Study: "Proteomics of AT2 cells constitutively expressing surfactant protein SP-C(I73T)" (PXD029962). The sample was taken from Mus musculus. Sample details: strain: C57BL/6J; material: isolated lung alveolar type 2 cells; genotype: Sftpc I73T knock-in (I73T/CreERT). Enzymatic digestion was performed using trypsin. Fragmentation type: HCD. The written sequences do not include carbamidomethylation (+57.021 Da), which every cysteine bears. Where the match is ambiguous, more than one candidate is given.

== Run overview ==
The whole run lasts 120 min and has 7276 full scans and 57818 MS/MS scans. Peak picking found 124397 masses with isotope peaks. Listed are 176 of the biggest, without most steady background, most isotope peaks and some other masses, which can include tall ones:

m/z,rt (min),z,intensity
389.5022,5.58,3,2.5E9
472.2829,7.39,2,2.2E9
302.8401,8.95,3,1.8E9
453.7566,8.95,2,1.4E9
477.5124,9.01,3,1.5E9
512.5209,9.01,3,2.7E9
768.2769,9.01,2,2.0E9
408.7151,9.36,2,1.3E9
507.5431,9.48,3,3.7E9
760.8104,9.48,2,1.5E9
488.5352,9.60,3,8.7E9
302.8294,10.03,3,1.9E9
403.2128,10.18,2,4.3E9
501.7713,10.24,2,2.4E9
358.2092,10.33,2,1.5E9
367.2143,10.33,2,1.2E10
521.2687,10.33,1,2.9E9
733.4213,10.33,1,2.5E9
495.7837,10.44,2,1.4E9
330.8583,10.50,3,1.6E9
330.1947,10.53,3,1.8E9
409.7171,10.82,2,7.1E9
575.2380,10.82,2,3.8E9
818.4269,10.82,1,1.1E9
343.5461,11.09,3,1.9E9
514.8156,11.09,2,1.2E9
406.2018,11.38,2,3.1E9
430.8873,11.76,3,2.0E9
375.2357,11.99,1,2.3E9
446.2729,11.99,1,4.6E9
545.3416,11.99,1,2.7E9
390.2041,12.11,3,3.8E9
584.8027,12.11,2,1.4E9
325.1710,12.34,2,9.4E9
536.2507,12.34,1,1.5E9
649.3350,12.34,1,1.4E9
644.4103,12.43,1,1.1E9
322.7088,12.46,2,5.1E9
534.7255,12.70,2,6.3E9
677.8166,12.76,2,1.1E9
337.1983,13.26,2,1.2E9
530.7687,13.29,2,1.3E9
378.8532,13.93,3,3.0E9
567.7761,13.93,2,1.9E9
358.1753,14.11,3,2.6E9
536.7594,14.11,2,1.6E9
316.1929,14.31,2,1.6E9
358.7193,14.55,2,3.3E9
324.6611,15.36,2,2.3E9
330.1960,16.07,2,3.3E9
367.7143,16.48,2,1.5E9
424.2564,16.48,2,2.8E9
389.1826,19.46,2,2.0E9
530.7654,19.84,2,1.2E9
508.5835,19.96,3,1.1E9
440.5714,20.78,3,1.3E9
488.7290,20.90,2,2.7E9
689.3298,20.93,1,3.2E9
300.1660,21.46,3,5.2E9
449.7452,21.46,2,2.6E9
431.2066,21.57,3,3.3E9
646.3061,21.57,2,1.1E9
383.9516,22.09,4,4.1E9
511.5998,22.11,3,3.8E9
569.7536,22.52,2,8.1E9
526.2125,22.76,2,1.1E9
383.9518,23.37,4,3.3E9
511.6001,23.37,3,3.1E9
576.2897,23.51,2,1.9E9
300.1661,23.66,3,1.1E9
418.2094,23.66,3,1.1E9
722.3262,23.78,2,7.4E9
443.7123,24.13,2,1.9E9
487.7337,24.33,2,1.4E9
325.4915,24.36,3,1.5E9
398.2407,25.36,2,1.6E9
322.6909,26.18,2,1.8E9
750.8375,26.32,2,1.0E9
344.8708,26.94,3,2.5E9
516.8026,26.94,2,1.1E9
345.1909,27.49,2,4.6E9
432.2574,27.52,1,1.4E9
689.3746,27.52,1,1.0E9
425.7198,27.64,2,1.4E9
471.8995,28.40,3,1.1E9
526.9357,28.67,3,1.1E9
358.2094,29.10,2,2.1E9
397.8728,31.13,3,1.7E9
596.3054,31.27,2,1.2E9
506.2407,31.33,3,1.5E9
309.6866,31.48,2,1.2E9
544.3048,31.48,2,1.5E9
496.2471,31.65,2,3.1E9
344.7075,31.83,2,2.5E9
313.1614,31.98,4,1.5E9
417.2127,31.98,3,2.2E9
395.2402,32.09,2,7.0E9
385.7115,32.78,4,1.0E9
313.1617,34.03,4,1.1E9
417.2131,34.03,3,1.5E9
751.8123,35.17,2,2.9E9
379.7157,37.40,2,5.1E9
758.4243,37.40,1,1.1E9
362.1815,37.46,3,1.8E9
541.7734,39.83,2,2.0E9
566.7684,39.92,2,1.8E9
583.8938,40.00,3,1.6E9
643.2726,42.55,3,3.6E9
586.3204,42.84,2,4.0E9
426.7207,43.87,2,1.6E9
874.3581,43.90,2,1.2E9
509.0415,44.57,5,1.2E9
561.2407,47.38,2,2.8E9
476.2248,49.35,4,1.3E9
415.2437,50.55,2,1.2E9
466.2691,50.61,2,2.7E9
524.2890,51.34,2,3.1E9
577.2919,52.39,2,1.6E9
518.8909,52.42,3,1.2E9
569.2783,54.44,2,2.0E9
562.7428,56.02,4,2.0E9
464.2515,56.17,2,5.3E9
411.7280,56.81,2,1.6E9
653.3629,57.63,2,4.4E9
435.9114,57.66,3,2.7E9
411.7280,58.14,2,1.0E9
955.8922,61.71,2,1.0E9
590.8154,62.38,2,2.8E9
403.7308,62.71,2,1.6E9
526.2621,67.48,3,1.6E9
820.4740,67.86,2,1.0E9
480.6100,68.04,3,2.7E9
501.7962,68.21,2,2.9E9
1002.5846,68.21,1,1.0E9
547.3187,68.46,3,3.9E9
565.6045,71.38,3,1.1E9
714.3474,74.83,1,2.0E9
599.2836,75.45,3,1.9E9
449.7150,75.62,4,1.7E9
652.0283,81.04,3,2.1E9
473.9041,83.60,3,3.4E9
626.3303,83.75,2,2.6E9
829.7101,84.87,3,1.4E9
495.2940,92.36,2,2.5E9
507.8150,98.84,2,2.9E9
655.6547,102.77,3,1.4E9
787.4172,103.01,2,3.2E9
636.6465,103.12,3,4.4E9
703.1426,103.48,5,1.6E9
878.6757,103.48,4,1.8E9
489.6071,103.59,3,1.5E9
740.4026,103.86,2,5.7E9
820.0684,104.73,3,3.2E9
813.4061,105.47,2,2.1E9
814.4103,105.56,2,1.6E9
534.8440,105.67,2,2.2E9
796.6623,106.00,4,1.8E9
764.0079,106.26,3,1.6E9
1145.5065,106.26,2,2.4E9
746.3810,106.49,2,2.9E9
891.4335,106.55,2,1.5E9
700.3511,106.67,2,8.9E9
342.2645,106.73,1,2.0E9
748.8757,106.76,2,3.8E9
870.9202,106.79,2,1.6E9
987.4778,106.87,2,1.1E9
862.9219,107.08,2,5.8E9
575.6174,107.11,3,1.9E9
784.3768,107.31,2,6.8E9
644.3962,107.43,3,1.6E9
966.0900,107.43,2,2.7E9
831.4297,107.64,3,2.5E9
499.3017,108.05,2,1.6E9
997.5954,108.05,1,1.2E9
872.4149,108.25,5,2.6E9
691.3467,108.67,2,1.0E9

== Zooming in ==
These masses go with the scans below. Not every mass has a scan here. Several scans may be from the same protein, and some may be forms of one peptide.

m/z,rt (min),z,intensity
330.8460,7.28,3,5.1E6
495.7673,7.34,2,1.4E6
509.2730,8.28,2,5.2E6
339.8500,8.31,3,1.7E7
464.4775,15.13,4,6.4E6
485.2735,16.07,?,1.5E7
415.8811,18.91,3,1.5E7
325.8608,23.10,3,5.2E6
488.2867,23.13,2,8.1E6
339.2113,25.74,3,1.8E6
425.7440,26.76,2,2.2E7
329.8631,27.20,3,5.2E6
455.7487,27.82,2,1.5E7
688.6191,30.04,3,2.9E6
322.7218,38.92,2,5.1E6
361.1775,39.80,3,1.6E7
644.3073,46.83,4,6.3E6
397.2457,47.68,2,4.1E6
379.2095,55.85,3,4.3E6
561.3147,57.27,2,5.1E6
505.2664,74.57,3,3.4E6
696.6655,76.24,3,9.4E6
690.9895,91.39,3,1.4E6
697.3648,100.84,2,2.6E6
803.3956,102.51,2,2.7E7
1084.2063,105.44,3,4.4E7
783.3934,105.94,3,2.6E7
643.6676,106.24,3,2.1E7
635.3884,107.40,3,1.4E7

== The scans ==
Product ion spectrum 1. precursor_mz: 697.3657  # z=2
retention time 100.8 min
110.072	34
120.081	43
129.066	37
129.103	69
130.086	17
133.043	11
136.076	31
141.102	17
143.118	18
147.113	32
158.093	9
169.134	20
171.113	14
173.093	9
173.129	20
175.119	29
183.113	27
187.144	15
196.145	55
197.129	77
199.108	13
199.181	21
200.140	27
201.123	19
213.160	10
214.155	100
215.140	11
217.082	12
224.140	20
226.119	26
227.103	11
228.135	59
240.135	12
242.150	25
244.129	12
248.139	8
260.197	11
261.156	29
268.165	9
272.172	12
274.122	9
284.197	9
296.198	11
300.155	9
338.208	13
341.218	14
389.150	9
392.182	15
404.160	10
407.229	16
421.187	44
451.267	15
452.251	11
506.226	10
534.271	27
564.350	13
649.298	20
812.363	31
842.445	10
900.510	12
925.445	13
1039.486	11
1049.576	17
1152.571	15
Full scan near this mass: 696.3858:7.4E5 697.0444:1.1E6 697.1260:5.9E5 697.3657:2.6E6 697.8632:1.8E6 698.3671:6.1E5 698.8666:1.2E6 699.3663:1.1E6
Putative peptide: QILNIYDLCNK
Certainty: secure
Source protein: Vacuolar protein sorting-associated protein 11 homolog (Vps11, Q91W86)
Annotated peaks:
m/z 129.103: y1-H2O
m/z 130.086: y1-NH3
m/z 133.043: immonium C(cam)
m/z 136.076: immonium Y
m/z 147.113: y1
m/z 214.155: a2
m/z 224.140: b2-H2O
m/z 242.150: b2
m/z 244.129: y2-NH3
m/z 261.156: y2
m/z 338.208: b3-NH3
m/z 341.218: internal-ILN
m/z 389.150: internal-DLC
m/z 392.182: internal-IYD
m/z 404.160: y3-NH3
m/z 421.187: y3
m/z 451.267: b4-H2O
m/z 452.251: b4-NH3
m/z 506.226: internal-NIYD
m/z 534.271: y4
m/z 564.350: b5-H2O
m/z 649.298: y5
m/z 812.363: y6
m/z 842.445: b7-H2O
m/z 925.445: y7
m/z 1039.486: y8
m/z 1152.571: y9

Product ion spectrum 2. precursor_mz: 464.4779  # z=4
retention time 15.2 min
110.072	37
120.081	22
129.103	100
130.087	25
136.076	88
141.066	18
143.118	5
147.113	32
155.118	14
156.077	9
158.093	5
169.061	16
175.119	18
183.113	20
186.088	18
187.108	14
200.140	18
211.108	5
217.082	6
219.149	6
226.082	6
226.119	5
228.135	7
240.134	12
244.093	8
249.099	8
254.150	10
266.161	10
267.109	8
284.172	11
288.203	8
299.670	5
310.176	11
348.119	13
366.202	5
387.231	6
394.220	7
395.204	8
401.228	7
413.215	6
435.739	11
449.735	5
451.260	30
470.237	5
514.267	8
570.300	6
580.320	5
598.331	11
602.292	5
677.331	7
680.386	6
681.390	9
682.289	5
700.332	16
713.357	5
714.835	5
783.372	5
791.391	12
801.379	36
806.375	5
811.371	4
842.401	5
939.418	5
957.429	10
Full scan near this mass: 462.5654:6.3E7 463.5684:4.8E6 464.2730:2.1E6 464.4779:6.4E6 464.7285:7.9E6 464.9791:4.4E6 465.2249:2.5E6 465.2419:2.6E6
Putative peptide: ANIQDVEKDEDGKEHK
Certainty: secure
Source protein: High mobility group nucleosome-binding domain-containing protein 5 (Hmgn5, Q9JL35)
Annotated peaks:
m/z 110.072: immonium H
m/z 129.103: y1-H2O
m/z 130.087: y1-NH3
m/z 147.113: y1
m/z 158.093: a2
m/z 169.061: b2-NH3
m/z 186.088: b2
m/z 266.161: y2-H2O
m/z 284.172: y2
m/z 299.670: y5 2+
m/z 395.204: y3-H2O
m/z 413.215: y3
m/z 449.735: b8 2+
m/z 580.320: y5-H2O
m/z 598.331: y5
m/z 713.357: y6
m/z 714.835: y12 2+
m/z 842.401: y7
m/z 939.418: y8-H2O
m/z 957.429: y8

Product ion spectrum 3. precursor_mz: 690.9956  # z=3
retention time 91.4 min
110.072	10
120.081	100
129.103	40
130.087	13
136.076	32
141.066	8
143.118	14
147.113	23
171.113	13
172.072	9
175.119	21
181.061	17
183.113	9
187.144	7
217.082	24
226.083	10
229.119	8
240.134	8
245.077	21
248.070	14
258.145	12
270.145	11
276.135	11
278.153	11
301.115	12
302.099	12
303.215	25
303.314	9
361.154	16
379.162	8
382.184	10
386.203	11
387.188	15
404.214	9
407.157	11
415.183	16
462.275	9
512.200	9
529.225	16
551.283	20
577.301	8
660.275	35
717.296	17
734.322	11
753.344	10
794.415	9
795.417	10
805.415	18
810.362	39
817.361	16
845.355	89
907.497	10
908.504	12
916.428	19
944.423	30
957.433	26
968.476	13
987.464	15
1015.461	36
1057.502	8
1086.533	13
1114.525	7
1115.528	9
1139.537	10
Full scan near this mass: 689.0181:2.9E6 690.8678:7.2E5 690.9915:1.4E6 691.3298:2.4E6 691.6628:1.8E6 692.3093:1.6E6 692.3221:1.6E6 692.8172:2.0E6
Putative peptide: (-17.03)-QNRYDGQVAVFGSDFQEK
Certainty: probable
Source protein: Ubiquitin-like modifier-activating enzyme 1 (Uba1, Q02053)
Annotated peaks:
m/z 120.081: immonium F
m/z 129.103: y1-H2O
m/z 130.087: y1-NH3
m/z 136.076: immonium Y
m/z 143.118: internal-VA-CO
m/z 147.113: y1
m/z 171.113: internal-VA
m/z 226.083: b2
m/z 258.145: y2-H2O
m/z 276.135: internal-FQ
m/z 301.115: internal-DGQ
m/z 382.184: b3
m/z 386.203: y3-H2O
m/z 387.188: y3-NH3
m/z 404.214: y3
m/z 407.157: internal-FGSD
m/z 551.283: y4
m/z 660.275: b5
m/z 717.296: b6
m/z 753.344: y6
m/z 810.362: y7
m/z 817.361: a7
m/z 845.355: b7
m/z 916.428: a8
m/z 944.423: b8
m/z 957.433: y8
m/z 987.464: a9
m/z 1015.461: b9
m/z 1086.533: a10
m/z 1114.525: b10
m/z 1115.528: b10 isotope

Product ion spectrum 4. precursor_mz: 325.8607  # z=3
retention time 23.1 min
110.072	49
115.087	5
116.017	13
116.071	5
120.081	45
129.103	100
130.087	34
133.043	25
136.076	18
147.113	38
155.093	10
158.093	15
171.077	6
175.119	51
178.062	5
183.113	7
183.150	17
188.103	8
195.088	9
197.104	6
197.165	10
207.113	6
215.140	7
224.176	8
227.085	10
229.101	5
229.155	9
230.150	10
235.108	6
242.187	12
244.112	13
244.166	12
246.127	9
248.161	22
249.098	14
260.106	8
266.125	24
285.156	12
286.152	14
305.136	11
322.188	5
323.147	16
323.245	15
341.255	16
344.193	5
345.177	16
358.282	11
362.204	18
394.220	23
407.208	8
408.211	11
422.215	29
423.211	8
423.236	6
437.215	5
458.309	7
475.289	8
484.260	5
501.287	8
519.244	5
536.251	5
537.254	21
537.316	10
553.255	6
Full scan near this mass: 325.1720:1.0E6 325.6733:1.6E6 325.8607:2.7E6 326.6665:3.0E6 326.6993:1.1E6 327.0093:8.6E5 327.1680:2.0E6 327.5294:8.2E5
Putative peptide: KLVCLNTK
Certainty: secure
Source protein: Prostaglandin G/H synthase 1 (Ptgs1, P22437)
Annotated peaks:
m/z 116.071: y2-NH3 2+
m/z 129.103: y1-H2O
m/z 130.087: y1-NH3
m/z 133.043: immonium C(cam)
m/z 147.113: y1
m/z 224.176: b2-H2O
m/z 230.150: y2-H2O
m/z 242.187: b2
m/z 248.161: y2
m/z 323.245: b3-H2O
m/z 341.255: b3
m/z 344.193: y3-H2O
m/z 345.177: y3-NH3
m/z 362.204: y3
m/z 475.289: y4
m/z 484.260: b4-NH3
m/z 501.287: b4

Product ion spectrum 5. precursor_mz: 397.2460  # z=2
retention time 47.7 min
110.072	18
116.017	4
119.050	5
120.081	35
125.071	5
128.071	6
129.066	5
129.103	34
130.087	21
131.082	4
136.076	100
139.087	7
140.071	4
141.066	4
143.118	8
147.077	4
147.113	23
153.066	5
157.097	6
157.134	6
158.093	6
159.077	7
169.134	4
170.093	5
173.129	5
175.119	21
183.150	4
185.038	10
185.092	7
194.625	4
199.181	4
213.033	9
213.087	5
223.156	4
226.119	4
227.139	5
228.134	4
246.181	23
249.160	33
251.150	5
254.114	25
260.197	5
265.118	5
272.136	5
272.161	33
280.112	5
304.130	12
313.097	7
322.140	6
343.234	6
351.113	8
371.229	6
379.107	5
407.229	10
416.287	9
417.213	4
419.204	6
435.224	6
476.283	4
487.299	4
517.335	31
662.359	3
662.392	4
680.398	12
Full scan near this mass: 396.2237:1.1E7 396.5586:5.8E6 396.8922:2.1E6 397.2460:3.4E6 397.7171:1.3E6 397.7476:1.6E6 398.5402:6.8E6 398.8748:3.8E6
Putative peptide: LYTGLVK
Certainty: secure
Source protein: Methylmalonic aciduria type A homolog, mitochondrial (Mmaa, Q8C7H1)
Annotated peaks:
m/z 129.103: y1-H2O
m/z 130.087: y1-NH3
m/z 136.076: immonium Y
m/z 147.113: y1
m/z 246.181: y2
m/z 249.160: a2
m/z 272.161: internal-TGL
m/z 304.130: internal-YTG-H2O
m/z 322.140: internal-YTG
m/z 371.229: internal-TGLV
m/z 407.229: a4
m/z 416.287: y4
m/z 417.213: b4-H2O
m/z 435.224: b4
m/z 517.335: y5
m/z 662.392: y6-H2O
m/z 680.398: y6

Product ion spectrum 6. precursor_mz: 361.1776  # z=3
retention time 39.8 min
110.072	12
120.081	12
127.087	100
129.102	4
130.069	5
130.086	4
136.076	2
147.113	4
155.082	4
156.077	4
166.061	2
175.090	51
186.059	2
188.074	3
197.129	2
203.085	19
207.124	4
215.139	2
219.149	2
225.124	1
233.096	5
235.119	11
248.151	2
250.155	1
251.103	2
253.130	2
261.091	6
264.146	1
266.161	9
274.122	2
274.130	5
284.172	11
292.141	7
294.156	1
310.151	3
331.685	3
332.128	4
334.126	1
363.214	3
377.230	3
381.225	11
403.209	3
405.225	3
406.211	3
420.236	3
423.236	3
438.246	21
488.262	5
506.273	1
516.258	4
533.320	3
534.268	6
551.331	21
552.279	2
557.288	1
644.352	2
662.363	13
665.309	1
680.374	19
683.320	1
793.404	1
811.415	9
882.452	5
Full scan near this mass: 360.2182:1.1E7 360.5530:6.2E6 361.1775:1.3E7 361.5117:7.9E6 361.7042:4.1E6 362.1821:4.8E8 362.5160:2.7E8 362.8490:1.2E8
Putative peptide: FVDYCLHK
Certainty: probable
Source protein: Serine/threonine-protein kinase TAO3 (Taok3, Q8BYC6)
Annotated peaks:
m/z 110.072: immonium H
m/z 120.081: immonium F
m/z 129.102: y1-H2O
m/z 130.086: y1-NH3
m/z 136.076: immonium Y
m/z 147.113: y1
m/z 219.149: a2
m/z 266.161: y2-H2O
m/z 284.172: y2
m/z 557.288: y4

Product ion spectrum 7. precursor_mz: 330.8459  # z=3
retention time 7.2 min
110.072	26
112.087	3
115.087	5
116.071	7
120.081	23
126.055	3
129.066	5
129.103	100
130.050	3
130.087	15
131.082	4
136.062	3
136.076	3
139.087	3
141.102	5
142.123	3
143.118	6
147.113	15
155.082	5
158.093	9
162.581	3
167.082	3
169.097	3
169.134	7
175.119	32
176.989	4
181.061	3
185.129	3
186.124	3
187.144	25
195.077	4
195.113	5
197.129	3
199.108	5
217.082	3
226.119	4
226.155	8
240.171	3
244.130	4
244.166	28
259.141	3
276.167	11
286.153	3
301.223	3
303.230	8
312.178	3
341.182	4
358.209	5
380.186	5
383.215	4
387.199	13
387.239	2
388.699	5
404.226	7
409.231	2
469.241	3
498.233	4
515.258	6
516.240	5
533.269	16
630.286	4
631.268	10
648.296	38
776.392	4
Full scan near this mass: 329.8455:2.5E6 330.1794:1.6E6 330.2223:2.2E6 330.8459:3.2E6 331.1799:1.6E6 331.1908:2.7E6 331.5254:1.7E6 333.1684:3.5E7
Putative peptide: TLKDEQTR
Certainty: secure
Source protein: Serine/threonine-protein kinase TAO3 (Taok3, Q8BYC6)
Annotated peaks:
m/z 112.087: immonium R-NH3
m/z 158.093: y1-NH3
m/z 175.119: y1
m/z 187.144: a2
m/z 197.129: b2-H2O
m/z 259.141: y2-NH3
m/z 276.167: y2
m/z 380.186: y6-NH3 2+
m/z 387.199: y3-NH3
m/z 388.699: y6 2+
m/z 404.226: y3
m/z 515.258: y4-H2O
m/z 516.240: y4-NH3
m/z 533.269: y4
m/z 630.286: y5-H2O
m/z 631.268: y5-NH3
m/z 648.296: y5
m/z 776.392: y6

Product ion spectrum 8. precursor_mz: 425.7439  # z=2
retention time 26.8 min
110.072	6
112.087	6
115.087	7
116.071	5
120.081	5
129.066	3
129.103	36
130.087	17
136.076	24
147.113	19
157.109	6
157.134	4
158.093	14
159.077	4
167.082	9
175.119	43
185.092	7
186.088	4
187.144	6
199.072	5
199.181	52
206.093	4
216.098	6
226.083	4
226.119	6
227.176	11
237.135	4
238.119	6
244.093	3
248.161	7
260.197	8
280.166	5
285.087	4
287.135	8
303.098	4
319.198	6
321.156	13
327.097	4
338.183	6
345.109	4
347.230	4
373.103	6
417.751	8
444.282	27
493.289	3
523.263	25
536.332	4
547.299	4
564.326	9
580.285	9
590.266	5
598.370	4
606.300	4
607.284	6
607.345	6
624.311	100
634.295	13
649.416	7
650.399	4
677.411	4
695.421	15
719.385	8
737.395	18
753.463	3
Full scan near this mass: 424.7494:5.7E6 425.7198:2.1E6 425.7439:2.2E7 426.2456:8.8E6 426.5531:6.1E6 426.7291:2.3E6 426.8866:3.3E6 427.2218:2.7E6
Putative peptide: LLTGQYR
Certainty: secure
Source protein: Signal recognition particle receptor subunit beta (Srprb, P47758)
Annotated peaks:
m/z 112.087: immonium R-NH3
m/z 136.076: immonium Y
m/z 157.109: y1-H2O
m/z 158.093: y1-NH3
m/z 159.077: internal-TG
m/z 175.119: y1
m/z 186.088: internal-GQ
m/z 199.181: a2
m/z 227.176: b2
m/z 287.135: internal-TGQ
m/z 321.156: y2-NH3
m/z 338.183: y2
m/z 523.263: y4
m/z 606.300: y5-H2O
m/z 607.284: y5-NH3
m/z 624.311: y5
m/z 719.385: y6-H2O
m/z 737.395: y6

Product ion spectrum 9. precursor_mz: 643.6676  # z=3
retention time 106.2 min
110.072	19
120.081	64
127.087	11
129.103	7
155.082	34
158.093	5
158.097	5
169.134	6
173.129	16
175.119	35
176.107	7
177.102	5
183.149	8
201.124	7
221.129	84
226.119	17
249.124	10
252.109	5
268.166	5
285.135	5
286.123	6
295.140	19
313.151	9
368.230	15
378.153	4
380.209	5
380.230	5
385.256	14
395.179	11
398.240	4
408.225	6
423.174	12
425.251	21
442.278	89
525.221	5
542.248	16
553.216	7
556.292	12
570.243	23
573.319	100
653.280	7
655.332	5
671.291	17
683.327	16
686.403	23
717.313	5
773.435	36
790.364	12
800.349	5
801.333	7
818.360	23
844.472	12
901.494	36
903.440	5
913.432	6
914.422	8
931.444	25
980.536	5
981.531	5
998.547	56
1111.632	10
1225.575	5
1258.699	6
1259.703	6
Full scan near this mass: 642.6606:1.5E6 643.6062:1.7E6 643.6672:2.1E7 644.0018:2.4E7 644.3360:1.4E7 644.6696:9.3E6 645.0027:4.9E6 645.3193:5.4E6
Putative peptide: TFGNNHFLPGASLMGPLR
Certainty: secure
Source protein: UDP-glucuronosyltransferase 1A6 (Ugt1a6, Q64435)
Annotated peaks:
m/z 110.072: immonium H
m/z 120.081: immonium F
m/z 127.087: internal-PG-CO
m/z 155.082: internal-PG
m/z 158.093: y1-NH3
m/z 173.129: internal-SL-CO
m/z 175.119: y1
m/z 201.124: internal-SL
m/z 221.129: a2
m/z 226.119: internal-PGA
m/z 249.124: b2
m/z 252.109: internal-NH
m/z 268.166: internal-LPG
m/z 285.135: internal-HF
m/z 286.123: internal-MGP
m/z 313.151: internal-PGAS
m/z 368.230: y3-NH3
m/z 385.256: y3
m/z 423.174: internal-GNNH
m/z 425.251: y4-NH3
m/z 442.278: y4
m/z 556.292: y5-NH3
m/z 573.319: y5
m/z 653.280: b6-H2O
m/z 671.291: b6
m/z 686.403: y6
m/z 773.435: y7
m/z 790.364: a7
m/z 800.349: b7-H2O
m/z 801.333: b7-NH3
m/z 818.360: b7
m/z 844.472: y8
m/z 901.494: y9
m/z 913.432: b8-H2O
m/z 914.422: b8-NH3
m/z 931.444: b8
m/z 980.536: y10-H2O
m/z 981.531: y10-H2O isotope
m/z 998.547: y10
m/z 1111.632: y11
m/z 1225.575: b12-H2O
m/z 1258.699: y12
m/z 1259.703: y12 isotope

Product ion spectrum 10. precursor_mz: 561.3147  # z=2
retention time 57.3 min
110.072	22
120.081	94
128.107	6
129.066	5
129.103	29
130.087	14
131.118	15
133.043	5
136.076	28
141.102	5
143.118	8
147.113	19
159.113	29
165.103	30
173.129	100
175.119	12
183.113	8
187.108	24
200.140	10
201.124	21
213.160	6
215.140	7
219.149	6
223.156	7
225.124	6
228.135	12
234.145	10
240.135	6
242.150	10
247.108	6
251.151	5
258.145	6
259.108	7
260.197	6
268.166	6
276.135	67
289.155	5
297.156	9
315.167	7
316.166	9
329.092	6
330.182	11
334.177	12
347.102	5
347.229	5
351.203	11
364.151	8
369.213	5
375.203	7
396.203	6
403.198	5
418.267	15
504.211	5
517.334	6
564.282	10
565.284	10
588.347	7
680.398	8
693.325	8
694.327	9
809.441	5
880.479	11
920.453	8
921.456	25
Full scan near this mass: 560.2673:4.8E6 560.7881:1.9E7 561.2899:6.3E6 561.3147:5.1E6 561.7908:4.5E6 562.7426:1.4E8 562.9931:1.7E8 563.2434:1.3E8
Putative peptide: IQAEYVSALK
Certainty: probable
Source protein: Methylmalonic aciduria type A homolog, mitochondrial (Mmaa, Q8C7H1)
Annotated peaks:
m/z 129.103: y1-H2O
m/z 130.087: y1-NH3
m/z 136.076: immonium Y
m/z 147.113: y1
m/z 225.124: b2-NH3
m/z 242.150: b2
m/z 260.197: y2
m/z 418.267: y4
m/z 517.334: y5
m/z 680.398: y6
m/z 809.441: y7
m/z 880.479: y8

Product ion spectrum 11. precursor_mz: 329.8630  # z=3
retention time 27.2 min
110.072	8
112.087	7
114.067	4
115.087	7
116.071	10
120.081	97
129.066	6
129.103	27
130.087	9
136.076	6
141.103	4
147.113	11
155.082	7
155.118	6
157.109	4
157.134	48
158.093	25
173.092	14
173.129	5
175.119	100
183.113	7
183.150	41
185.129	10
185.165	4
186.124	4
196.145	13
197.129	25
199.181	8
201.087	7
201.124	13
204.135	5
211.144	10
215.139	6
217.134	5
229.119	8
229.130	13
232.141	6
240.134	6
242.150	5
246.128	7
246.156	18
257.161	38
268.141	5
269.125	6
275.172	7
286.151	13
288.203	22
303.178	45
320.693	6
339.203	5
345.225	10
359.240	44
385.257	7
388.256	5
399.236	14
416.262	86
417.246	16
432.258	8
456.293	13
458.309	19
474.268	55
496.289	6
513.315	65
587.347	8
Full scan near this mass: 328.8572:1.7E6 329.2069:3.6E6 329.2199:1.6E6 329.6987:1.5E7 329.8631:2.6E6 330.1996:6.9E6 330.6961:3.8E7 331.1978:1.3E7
Putative peptide: KQFGAPLAR
Certainty: probable
Source protein: Isobutyryl-CoA dehydrogenase, mitochondrial (Acad8, Q9D7B6)
Annotated peaks:
m/z 112.087: immonium R-NH3
m/z 120.081: b2-H2O 2+
m/z 157.109: y1-H2O
m/z 158.093: y1-NH3
m/z 175.119: y1
m/z 229.130: y2-NH3
m/z 240.134: b2-NH3
m/z 246.156: y2
m/z 257.161: b2
m/z 339.203: internal-GAPL
m/z 359.240: y3
m/z 456.293: y4

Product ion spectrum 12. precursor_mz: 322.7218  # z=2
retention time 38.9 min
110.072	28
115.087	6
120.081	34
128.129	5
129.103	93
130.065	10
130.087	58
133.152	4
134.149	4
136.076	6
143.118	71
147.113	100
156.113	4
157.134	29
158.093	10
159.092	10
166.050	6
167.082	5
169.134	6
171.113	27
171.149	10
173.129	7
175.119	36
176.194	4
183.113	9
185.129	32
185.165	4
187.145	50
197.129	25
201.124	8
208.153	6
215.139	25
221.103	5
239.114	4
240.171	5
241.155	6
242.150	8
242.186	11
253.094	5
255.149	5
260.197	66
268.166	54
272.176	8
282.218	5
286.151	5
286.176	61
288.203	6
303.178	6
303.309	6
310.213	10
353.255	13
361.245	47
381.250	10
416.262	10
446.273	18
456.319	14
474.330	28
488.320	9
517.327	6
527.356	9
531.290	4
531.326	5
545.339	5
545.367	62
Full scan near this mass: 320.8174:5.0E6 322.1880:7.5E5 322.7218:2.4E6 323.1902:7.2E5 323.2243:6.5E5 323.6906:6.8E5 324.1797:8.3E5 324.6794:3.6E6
Putative peptide: none found

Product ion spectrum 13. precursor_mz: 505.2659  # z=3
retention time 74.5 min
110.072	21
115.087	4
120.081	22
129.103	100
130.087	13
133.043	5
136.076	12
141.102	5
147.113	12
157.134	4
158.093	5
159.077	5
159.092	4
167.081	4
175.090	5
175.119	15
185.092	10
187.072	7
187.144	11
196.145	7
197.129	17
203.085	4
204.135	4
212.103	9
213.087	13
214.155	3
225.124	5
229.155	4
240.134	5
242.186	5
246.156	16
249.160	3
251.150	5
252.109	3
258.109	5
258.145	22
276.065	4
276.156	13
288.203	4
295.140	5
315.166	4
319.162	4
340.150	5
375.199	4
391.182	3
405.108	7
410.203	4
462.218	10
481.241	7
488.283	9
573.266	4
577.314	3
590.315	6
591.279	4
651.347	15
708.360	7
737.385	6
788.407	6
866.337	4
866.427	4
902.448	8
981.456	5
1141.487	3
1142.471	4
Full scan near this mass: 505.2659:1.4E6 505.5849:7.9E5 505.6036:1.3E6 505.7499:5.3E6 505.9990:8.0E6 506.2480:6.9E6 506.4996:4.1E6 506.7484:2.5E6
Putative peptide: QLDAAINHYIEAR
Certainty: secure
Source protein: Intraflagellar transport protein 172 homolog (Ift172, Q6VH22)
Annotated peaks:
m/z 110.072: immonium H
m/z 136.076: immonium Y
m/z 158.093: y1-NH3
m/z 175.119: y1
m/z 214.155: a2
m/z 225.124: b2-NH3
m/z 246.156: y2
m/z 258.109: internal-DAA
m/z 340.150: b3-NH3
m/z 375.199: y3
m/z 410.203: b4-H2O
m/z 481.241: b5-H2O
m/z 488.283: y4
m/z 651.347: y5
m/z 788.407: y6
m/z 902.448: y7

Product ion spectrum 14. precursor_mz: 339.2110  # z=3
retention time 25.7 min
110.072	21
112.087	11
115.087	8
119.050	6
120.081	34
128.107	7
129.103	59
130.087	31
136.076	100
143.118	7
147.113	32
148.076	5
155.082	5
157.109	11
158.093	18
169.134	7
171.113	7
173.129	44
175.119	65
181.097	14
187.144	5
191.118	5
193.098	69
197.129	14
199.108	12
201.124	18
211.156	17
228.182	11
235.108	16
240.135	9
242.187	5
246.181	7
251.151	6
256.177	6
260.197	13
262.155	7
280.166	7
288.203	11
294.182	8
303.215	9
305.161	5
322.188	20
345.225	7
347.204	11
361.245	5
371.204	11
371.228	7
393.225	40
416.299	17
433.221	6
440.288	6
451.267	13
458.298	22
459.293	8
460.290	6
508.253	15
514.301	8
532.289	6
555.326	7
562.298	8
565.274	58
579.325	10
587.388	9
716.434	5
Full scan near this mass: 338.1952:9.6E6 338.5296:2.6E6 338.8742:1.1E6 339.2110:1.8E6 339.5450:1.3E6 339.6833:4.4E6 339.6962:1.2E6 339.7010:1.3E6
Putative peptide: SIVEKIQAK
Certainty: probable
Source protein: Reticulon-3 (Rtn3, Q9ES97)
Annotated peaks:
m/z 129.103: y1-H2O
m/z 130.087: y1-NH3
m/z 147.113: y1
m/z 173.129: a2
m/z 201.124: b2
m/z 459.293: y4
m/z 587.388: y5
m/z 716.434: y6

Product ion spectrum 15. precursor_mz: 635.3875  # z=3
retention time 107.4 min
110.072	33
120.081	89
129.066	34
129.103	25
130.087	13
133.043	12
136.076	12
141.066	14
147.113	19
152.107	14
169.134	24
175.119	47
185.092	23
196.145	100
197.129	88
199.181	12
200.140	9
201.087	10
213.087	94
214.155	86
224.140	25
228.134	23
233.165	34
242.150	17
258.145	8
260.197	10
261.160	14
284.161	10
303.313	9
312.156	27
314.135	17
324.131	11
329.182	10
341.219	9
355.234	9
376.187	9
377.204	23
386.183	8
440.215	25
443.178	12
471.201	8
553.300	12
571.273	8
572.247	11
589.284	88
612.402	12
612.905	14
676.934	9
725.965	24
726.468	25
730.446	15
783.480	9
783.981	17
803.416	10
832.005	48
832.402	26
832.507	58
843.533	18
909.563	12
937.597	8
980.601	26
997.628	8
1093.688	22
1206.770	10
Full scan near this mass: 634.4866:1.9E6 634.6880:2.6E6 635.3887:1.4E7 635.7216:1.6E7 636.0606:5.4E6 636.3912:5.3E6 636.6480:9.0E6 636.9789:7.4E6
Putative peptide: QLPDVQLLAQQLLLRR
Certainty: probable
Source protein: Prostaglandin G/H synthase 1 (Ptgs1, P22437)
Annotated peaks:
m/z 175.119: y1
m/z 214.155: a2
m/z 224.140: b2-H2O
m/z 242.150: b2
m/z 312.156: internal-PDV
m/z 341.219: internal-VQL
m/z 355.234: internal-QLL
m/z 440.215: internal-PDVQ
m/z 553.300: b5
m/z 612.402: y10 2+
m/z 612.905: y10 2+ isotope
m/z 725.965: y12 2+
m/z 726.468: y12 2+ isotope
m/z 783.480: y13 2+
m/z 783.981: y13 2+ isotope
m/z 832.005: y14 2+
m/z 832.507: y14 2+ isotope
m/z 909.563: y7-NH3
m/z 980.601: y8-NH3
m/z 997.628: y8
m/z 1093.688: y9-NH3
m/z 1206.770: y10-NH3

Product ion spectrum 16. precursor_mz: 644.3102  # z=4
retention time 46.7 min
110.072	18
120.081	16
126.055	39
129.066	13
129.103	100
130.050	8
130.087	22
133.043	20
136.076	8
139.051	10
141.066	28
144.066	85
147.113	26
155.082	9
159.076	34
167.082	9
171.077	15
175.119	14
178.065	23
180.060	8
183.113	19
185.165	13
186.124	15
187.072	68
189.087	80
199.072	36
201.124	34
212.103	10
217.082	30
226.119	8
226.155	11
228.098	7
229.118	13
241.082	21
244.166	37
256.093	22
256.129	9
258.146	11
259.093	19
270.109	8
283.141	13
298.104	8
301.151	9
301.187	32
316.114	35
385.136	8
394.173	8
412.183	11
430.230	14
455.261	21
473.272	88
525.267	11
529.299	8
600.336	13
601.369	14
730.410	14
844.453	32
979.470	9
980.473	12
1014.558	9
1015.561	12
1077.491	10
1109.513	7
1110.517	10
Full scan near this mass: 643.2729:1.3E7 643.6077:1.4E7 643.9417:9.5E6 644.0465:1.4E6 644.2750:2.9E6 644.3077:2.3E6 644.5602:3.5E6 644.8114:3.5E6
Putative peptide: DTGEEVEDGKIEEEGLNEKPGTAK
Certainty: probable
Source protein: High mobility group nucleosome-binding domain-containing protein 5 (Hmgn5, Q9JL35)
Annotated peaks:
m/z 129.103: y1-H2O
m/z 130.087: y1-NH3
m/z 147.113: y1
m/z 189.087: a2
m/z 199.072: b2-H2O
m/z 217.082: b2
m/z 256.093: b3-H2O
m/z 256.129: internal-PGT
m/z 298.104: internal-GEE-H2O
m/z 301.151: internal-DGK
m/z 301.187: y6 2+
m/z 316.114: internal-GEE
m/z 385.136: b4-H2O
m/z 455.261: y5-H2O
m/z 473.272: y5
m/z 601.369: y6
m/z 730.410: y7
m/z 844.453: y8
m/z 1014.558: y10

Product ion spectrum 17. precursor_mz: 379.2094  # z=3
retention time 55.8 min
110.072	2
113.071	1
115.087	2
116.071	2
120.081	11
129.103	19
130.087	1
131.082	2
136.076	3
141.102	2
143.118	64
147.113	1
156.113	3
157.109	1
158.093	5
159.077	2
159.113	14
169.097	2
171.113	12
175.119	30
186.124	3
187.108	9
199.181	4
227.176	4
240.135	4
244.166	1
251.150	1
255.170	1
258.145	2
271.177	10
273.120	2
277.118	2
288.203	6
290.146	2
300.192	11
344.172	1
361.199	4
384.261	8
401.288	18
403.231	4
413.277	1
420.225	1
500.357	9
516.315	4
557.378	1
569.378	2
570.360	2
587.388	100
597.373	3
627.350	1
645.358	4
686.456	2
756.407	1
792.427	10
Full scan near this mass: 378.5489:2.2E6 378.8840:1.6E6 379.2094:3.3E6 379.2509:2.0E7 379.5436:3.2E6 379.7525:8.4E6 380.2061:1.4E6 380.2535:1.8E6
Putative peptide: ASGKFELLDR
Certainty: secure
Source protein: SWI/SNF-related matrix-associated actin-dependent regulator of chromatin subfamily A member 2 (Smarca2, Q6DIC0) (or a close relative)
Annotated peaks:
m/z 120.081: immonium F
m/z 131.082: a2
m/z 157.109: y1-H2O
m/z 158.093: y1-NH3
m/z 159.077: b2
m/z 175.119: y1
m/z 273.120: y2-NH3
m/z 290.146: y2
m/z 403.231: y3
m/z 516.315: y4
m/z 627.350: y5-H2O
m/z 645.358: y5
m/z 792.427: y6

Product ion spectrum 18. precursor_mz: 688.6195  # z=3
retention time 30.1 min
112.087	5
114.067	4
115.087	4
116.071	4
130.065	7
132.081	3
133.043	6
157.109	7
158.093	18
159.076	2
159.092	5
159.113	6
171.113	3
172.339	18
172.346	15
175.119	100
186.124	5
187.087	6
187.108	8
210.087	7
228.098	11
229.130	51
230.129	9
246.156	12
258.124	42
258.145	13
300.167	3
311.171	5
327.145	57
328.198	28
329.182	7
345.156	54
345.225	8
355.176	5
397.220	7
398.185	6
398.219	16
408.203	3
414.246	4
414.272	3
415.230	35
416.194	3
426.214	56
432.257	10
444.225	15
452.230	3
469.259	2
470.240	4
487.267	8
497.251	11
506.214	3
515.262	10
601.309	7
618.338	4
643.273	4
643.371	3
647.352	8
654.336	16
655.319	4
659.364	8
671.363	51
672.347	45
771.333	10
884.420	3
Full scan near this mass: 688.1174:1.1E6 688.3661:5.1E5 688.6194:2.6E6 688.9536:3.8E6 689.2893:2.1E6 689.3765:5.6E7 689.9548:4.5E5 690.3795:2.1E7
Putative peptide: TGCTDINECEIGAHNCGR
Certainty: probable
Source protein: Fibrillin-1 (Fbn1, Q61554)
Annotated peaks:
m/z 112.087: immonium R-NH3
m/z 133.043: immonium C(cam)
m/z 157.109: y1-H2O
m/z 158.093: y1-NH3
m/z 159.076: b2
m/z 175.119: y1
m/z 506.214: y4
m/z 643.273: y5
m/z 771.333: y7
m/z 884.420: y8

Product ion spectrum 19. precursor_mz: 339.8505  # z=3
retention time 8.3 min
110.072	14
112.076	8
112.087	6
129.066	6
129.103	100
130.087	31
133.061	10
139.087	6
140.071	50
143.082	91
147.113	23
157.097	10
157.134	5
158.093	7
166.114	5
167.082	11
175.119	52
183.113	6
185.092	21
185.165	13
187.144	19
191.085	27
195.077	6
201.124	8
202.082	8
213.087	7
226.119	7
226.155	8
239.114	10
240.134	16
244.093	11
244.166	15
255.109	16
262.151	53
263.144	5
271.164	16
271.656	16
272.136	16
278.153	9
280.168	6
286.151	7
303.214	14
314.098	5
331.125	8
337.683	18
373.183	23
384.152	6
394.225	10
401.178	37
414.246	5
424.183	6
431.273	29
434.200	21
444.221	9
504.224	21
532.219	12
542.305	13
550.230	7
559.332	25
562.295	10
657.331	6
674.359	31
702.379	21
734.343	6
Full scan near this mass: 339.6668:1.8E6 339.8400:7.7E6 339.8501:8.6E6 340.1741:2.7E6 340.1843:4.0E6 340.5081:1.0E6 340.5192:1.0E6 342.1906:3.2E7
Putative peptide: VLAGDKGDSR
Certainty: probable
Also possible: ETLDQQKR [outside chance]
Source protein: TRAF3-interacting protein 1 (Traf3ip1, Q149C2)
Annotated peaks for the leading candidate:
m/z 112.087: immonium R-NH3
m/z 158.093: y1-NH3
m/z 175.119: y1
m/z 185.165: a2
m/z 262.151: y2
m/z 434.200: y4
m/z 562.295: y5
m/z 734.343: y7

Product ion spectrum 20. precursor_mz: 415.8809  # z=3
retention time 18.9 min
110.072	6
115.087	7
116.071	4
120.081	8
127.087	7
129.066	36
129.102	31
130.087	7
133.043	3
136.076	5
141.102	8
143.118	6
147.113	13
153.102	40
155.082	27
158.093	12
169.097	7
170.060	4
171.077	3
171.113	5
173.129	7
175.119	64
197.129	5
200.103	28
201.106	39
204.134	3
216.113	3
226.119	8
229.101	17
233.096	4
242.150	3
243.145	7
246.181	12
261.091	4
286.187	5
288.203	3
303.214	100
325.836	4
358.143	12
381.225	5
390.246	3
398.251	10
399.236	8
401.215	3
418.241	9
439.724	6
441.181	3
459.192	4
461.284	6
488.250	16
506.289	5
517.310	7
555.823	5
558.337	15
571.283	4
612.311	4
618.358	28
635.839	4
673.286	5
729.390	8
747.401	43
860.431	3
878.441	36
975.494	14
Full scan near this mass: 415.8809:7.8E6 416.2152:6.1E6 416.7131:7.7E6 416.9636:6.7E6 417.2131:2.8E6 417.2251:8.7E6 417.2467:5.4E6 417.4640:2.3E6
Putative peptide: AGAAPMETVDKR
Certainty: secure
Source protein: Selenoprotein H (Selenoh, Q3UQA7)
Annotated peaks:
m/z 129.066: b2
m/z 141.102: internal-AP-CO
m/z 158.093: y1-NH3
m/z 169.097: internal-AP
m/z 175.119: y1
m/z 200.103: b3
m/z 201.106: internal-PM-CO
m/z 229.101: internal-PM
m/z 233.096: internal-ME-CO
m/z 261.091: internal-ME
m/z 286.187: y2-NH3
m/z 303.214: y2
m/z 358.143: internal-PME
m/z 401.215: y3-NH3
m/z 418.241: y3
m/z 439.724: y7 2+
m/z 459.192: internal-PMET
m/z 488.250: y8 2+
m/z 517.310: y4
m/z 618.358: y5
m/z 673.286: internal-PMETVD
m/z 729.390: y6-H2O
m/z 747.401: y6
m/z 860.431: y7-H2O
m/z 878.441: y7
m/z 975.494: y8

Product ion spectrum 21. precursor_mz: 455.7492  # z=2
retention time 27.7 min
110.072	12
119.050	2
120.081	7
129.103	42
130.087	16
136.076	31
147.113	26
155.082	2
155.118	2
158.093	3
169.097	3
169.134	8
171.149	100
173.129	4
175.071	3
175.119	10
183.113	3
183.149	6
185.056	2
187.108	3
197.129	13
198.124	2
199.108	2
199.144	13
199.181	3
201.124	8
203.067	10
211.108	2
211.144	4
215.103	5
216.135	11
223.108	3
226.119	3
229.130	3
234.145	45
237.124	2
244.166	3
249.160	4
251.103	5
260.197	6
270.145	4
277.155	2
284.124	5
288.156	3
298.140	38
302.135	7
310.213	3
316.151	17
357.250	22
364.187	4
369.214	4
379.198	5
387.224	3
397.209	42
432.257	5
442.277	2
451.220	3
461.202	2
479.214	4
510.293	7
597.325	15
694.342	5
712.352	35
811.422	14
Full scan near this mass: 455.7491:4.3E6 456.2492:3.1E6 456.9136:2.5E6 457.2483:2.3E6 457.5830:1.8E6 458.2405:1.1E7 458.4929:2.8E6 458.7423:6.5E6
Putative peptide: VVDSLYSK
Certainty: secure
Source protein: 26S proteasome non-ATPase regulatory subunit 11 (Psmd11, Q8BG32)
Annotated peaks:
m/z 129.103: y1-H2O
m/z 130.087: y1-NH3
m/z 136.076: immonium Y
m/z 147.113: y1
m/z 171.149: a2
m/z 173.129: internal-SL-CO
m/z 175.071: internal-DS-CO
m/z 183.113: internal-SL-H2O
m/z 185.056: internal-DS-H2O
m/z 187.108: internal-VD-CO
m/z 199.144: b2
m/z 201.124: internal-SL
m/z 203.067: internal-DS
m/z 215.103: internal-VD
m/z 216.135: y2-H2O
m/z 223.108: internal-YS-CO
m/z 234.145: y2
m/z 249.160: internal-LY-CO
m/z 251.103: internal-YS
m/z 277.155: internal-LY
m/z 284.124: internal-VDS-H2O
m/z 298.140: internal-DSL-H2O
m/z 302.135: internal-VDS
m/z 316.151: internal-DSL
m/z 364.187: internal-SLY
m/z 379.198: y3-H2O
m/z 397.209: y3
m/z 451.220: internal-SLYS
m/z 479.214: internal-DSLY
m/z 510.293: y4
m/z 597.325: y5
m/z 694.342: y6-H2O
m/z 712.352: y6
m/z 811.422: y7

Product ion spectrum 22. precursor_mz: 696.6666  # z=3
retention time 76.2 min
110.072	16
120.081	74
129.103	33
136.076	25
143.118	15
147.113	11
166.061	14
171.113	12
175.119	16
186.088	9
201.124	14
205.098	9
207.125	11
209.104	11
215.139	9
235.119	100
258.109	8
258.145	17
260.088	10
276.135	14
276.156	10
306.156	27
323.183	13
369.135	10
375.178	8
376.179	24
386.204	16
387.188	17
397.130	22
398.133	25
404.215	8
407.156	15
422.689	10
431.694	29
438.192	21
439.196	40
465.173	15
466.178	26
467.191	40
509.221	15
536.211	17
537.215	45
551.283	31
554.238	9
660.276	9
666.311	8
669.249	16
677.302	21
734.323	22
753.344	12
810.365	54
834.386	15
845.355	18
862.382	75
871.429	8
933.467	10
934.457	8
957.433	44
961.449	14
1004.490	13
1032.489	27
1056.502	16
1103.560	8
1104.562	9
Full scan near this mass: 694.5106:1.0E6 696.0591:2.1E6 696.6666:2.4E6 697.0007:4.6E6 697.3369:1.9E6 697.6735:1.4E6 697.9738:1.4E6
Relative to scan 3, this peptide measures about 17.01 Da heavier. Recurring here: scan 3's y1, y3, y4, y6, y7 and y8. Shifted by that mass: scan 3's b5 to 677.302, b6 to 734.323, b7 to 862.382, b8 to 961.449, b9 to 1032.489.
Putative peptide: QNRYDGQVAVFGSDFQEK
Certainty: secure
Source protein: Ubiquitin-like modifier-activating enzyme 1 (Uba1, Q02053)
Annotated peaks:
m/z 120.081: immonium F
m/z 129.103: y1-H2O
m/z 136.076: immonium Y
m/z 143.118: internal-VA-CO
m/z 147.113: y1
m/z 171.113: internal-VA
m/z 186.088: internal-GQ
m/z 205.098: internal-FG
m/z 258.109: internal-QE
m/z 258.145: y2-H2O
m/z 260.088: internal-GSD
m/z 276.135: internal-FQ
m/z 276.156: y2
m/z 386.204: y3-H2O
m/z 387.188: y3-NH3
m/z 404.215: y3
m/z 407.156: internal-FGSD
m/z 422.689: b7-H2O 2+
m/z 431.694: b7 2+
m/z 551.283: y4
m/z 660.276: b5-NH3
m/z 666.311: y5
m/z 677.302: b5
m/z 734.323: b6
m/z 753.344: y6
m/z 810.365: y7
m/z 834.386: a7
m/z 845.355: b7-NH3
m/z 862.382: b7
m/z 957.433: y8
m/z 961.449: b8
m/z 1004.490: a9
m/z 1032.489: b9
m/z 1056.502: y9

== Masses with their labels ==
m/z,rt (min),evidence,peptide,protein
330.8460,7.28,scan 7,TLKDEQTR,Taok3
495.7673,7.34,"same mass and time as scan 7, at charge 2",TLKDEQTR,Taok3
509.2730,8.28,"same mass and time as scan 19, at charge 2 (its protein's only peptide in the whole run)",VLAGDKGDSR,Traf3ip1 (rests on one peptide)
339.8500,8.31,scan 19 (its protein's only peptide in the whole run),VLAGDKGDSR,Traf3ip1 (rests on one peptide)
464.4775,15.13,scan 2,ANIQDVEKDEDGKEHK,Hmgn5
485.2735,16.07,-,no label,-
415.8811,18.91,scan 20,AGAAPMETVDKR,Selenoh
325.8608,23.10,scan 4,KLVCLNTK,Ptgs1
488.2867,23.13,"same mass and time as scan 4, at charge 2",KLVCLNTK,Ptgs1
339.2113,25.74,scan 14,SIVEKIQAK,Rtn3
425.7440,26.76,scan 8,LLTGQYR,Srprb
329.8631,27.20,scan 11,KQFGAPLAR,Acad8
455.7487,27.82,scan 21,VVDSLYSK,Psmd11
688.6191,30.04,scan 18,TGCTDINECEIGAHNCGR,Fbn1
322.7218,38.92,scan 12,no label,-
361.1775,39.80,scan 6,FVDYCLHK,Taok3
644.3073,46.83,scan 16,DTGEEVEDGKIEEEGLNEKPGTAK,Hmgn5
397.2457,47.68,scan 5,LYTGLVK,Mmaa
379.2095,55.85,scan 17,ASGKFELLDR,Smarca2 (or a close relative)
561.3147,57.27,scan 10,IQAEYVSALK,Mmaa
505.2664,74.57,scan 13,QLDAAINHYIEAR,Ift172
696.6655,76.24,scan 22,QNRYDGQVAVFGSDFQEK,Uba1
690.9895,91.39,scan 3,(-17.03)-QNRYDGQVAVFGSDFQEK,Uba1
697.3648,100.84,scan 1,QILNIYDLCNK,Vps11
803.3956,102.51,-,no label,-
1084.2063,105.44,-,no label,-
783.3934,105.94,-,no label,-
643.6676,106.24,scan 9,TFGNNHFLPGASLMGPLR,Ugt1a6
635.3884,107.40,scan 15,QLPDVQLLAQQLLLRR,Ptgs1

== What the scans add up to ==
- Scans 2 and 16: 2 peptides of High mobility group nucleosome-binding domain-containing protein 5 (Hmgn5, Q9JL35). These scans cover residues 127-166 of its 406 residues.
- Scans 4 and 15: 2 peptides of Prostaglandin G/H synthase 1 (Ptgs1, P22437). These scans cover residues 172-187 and 568-575 of its 602 residues.
- Scans 5 and 10: 2 peptides of Methylmalonic aciduria type A homolog, mitochondrial (Mmaa, Q8C7H1). These scans cover residues 86-92 and 299-308 of its 415 residues.
- Scans 6 and 7: 2 peptides of Serine/threonine-protein kinase TAO3 (Taok3, Q8BYC6). These scans cover residues 253-260 and 756-763 of its 898 residues.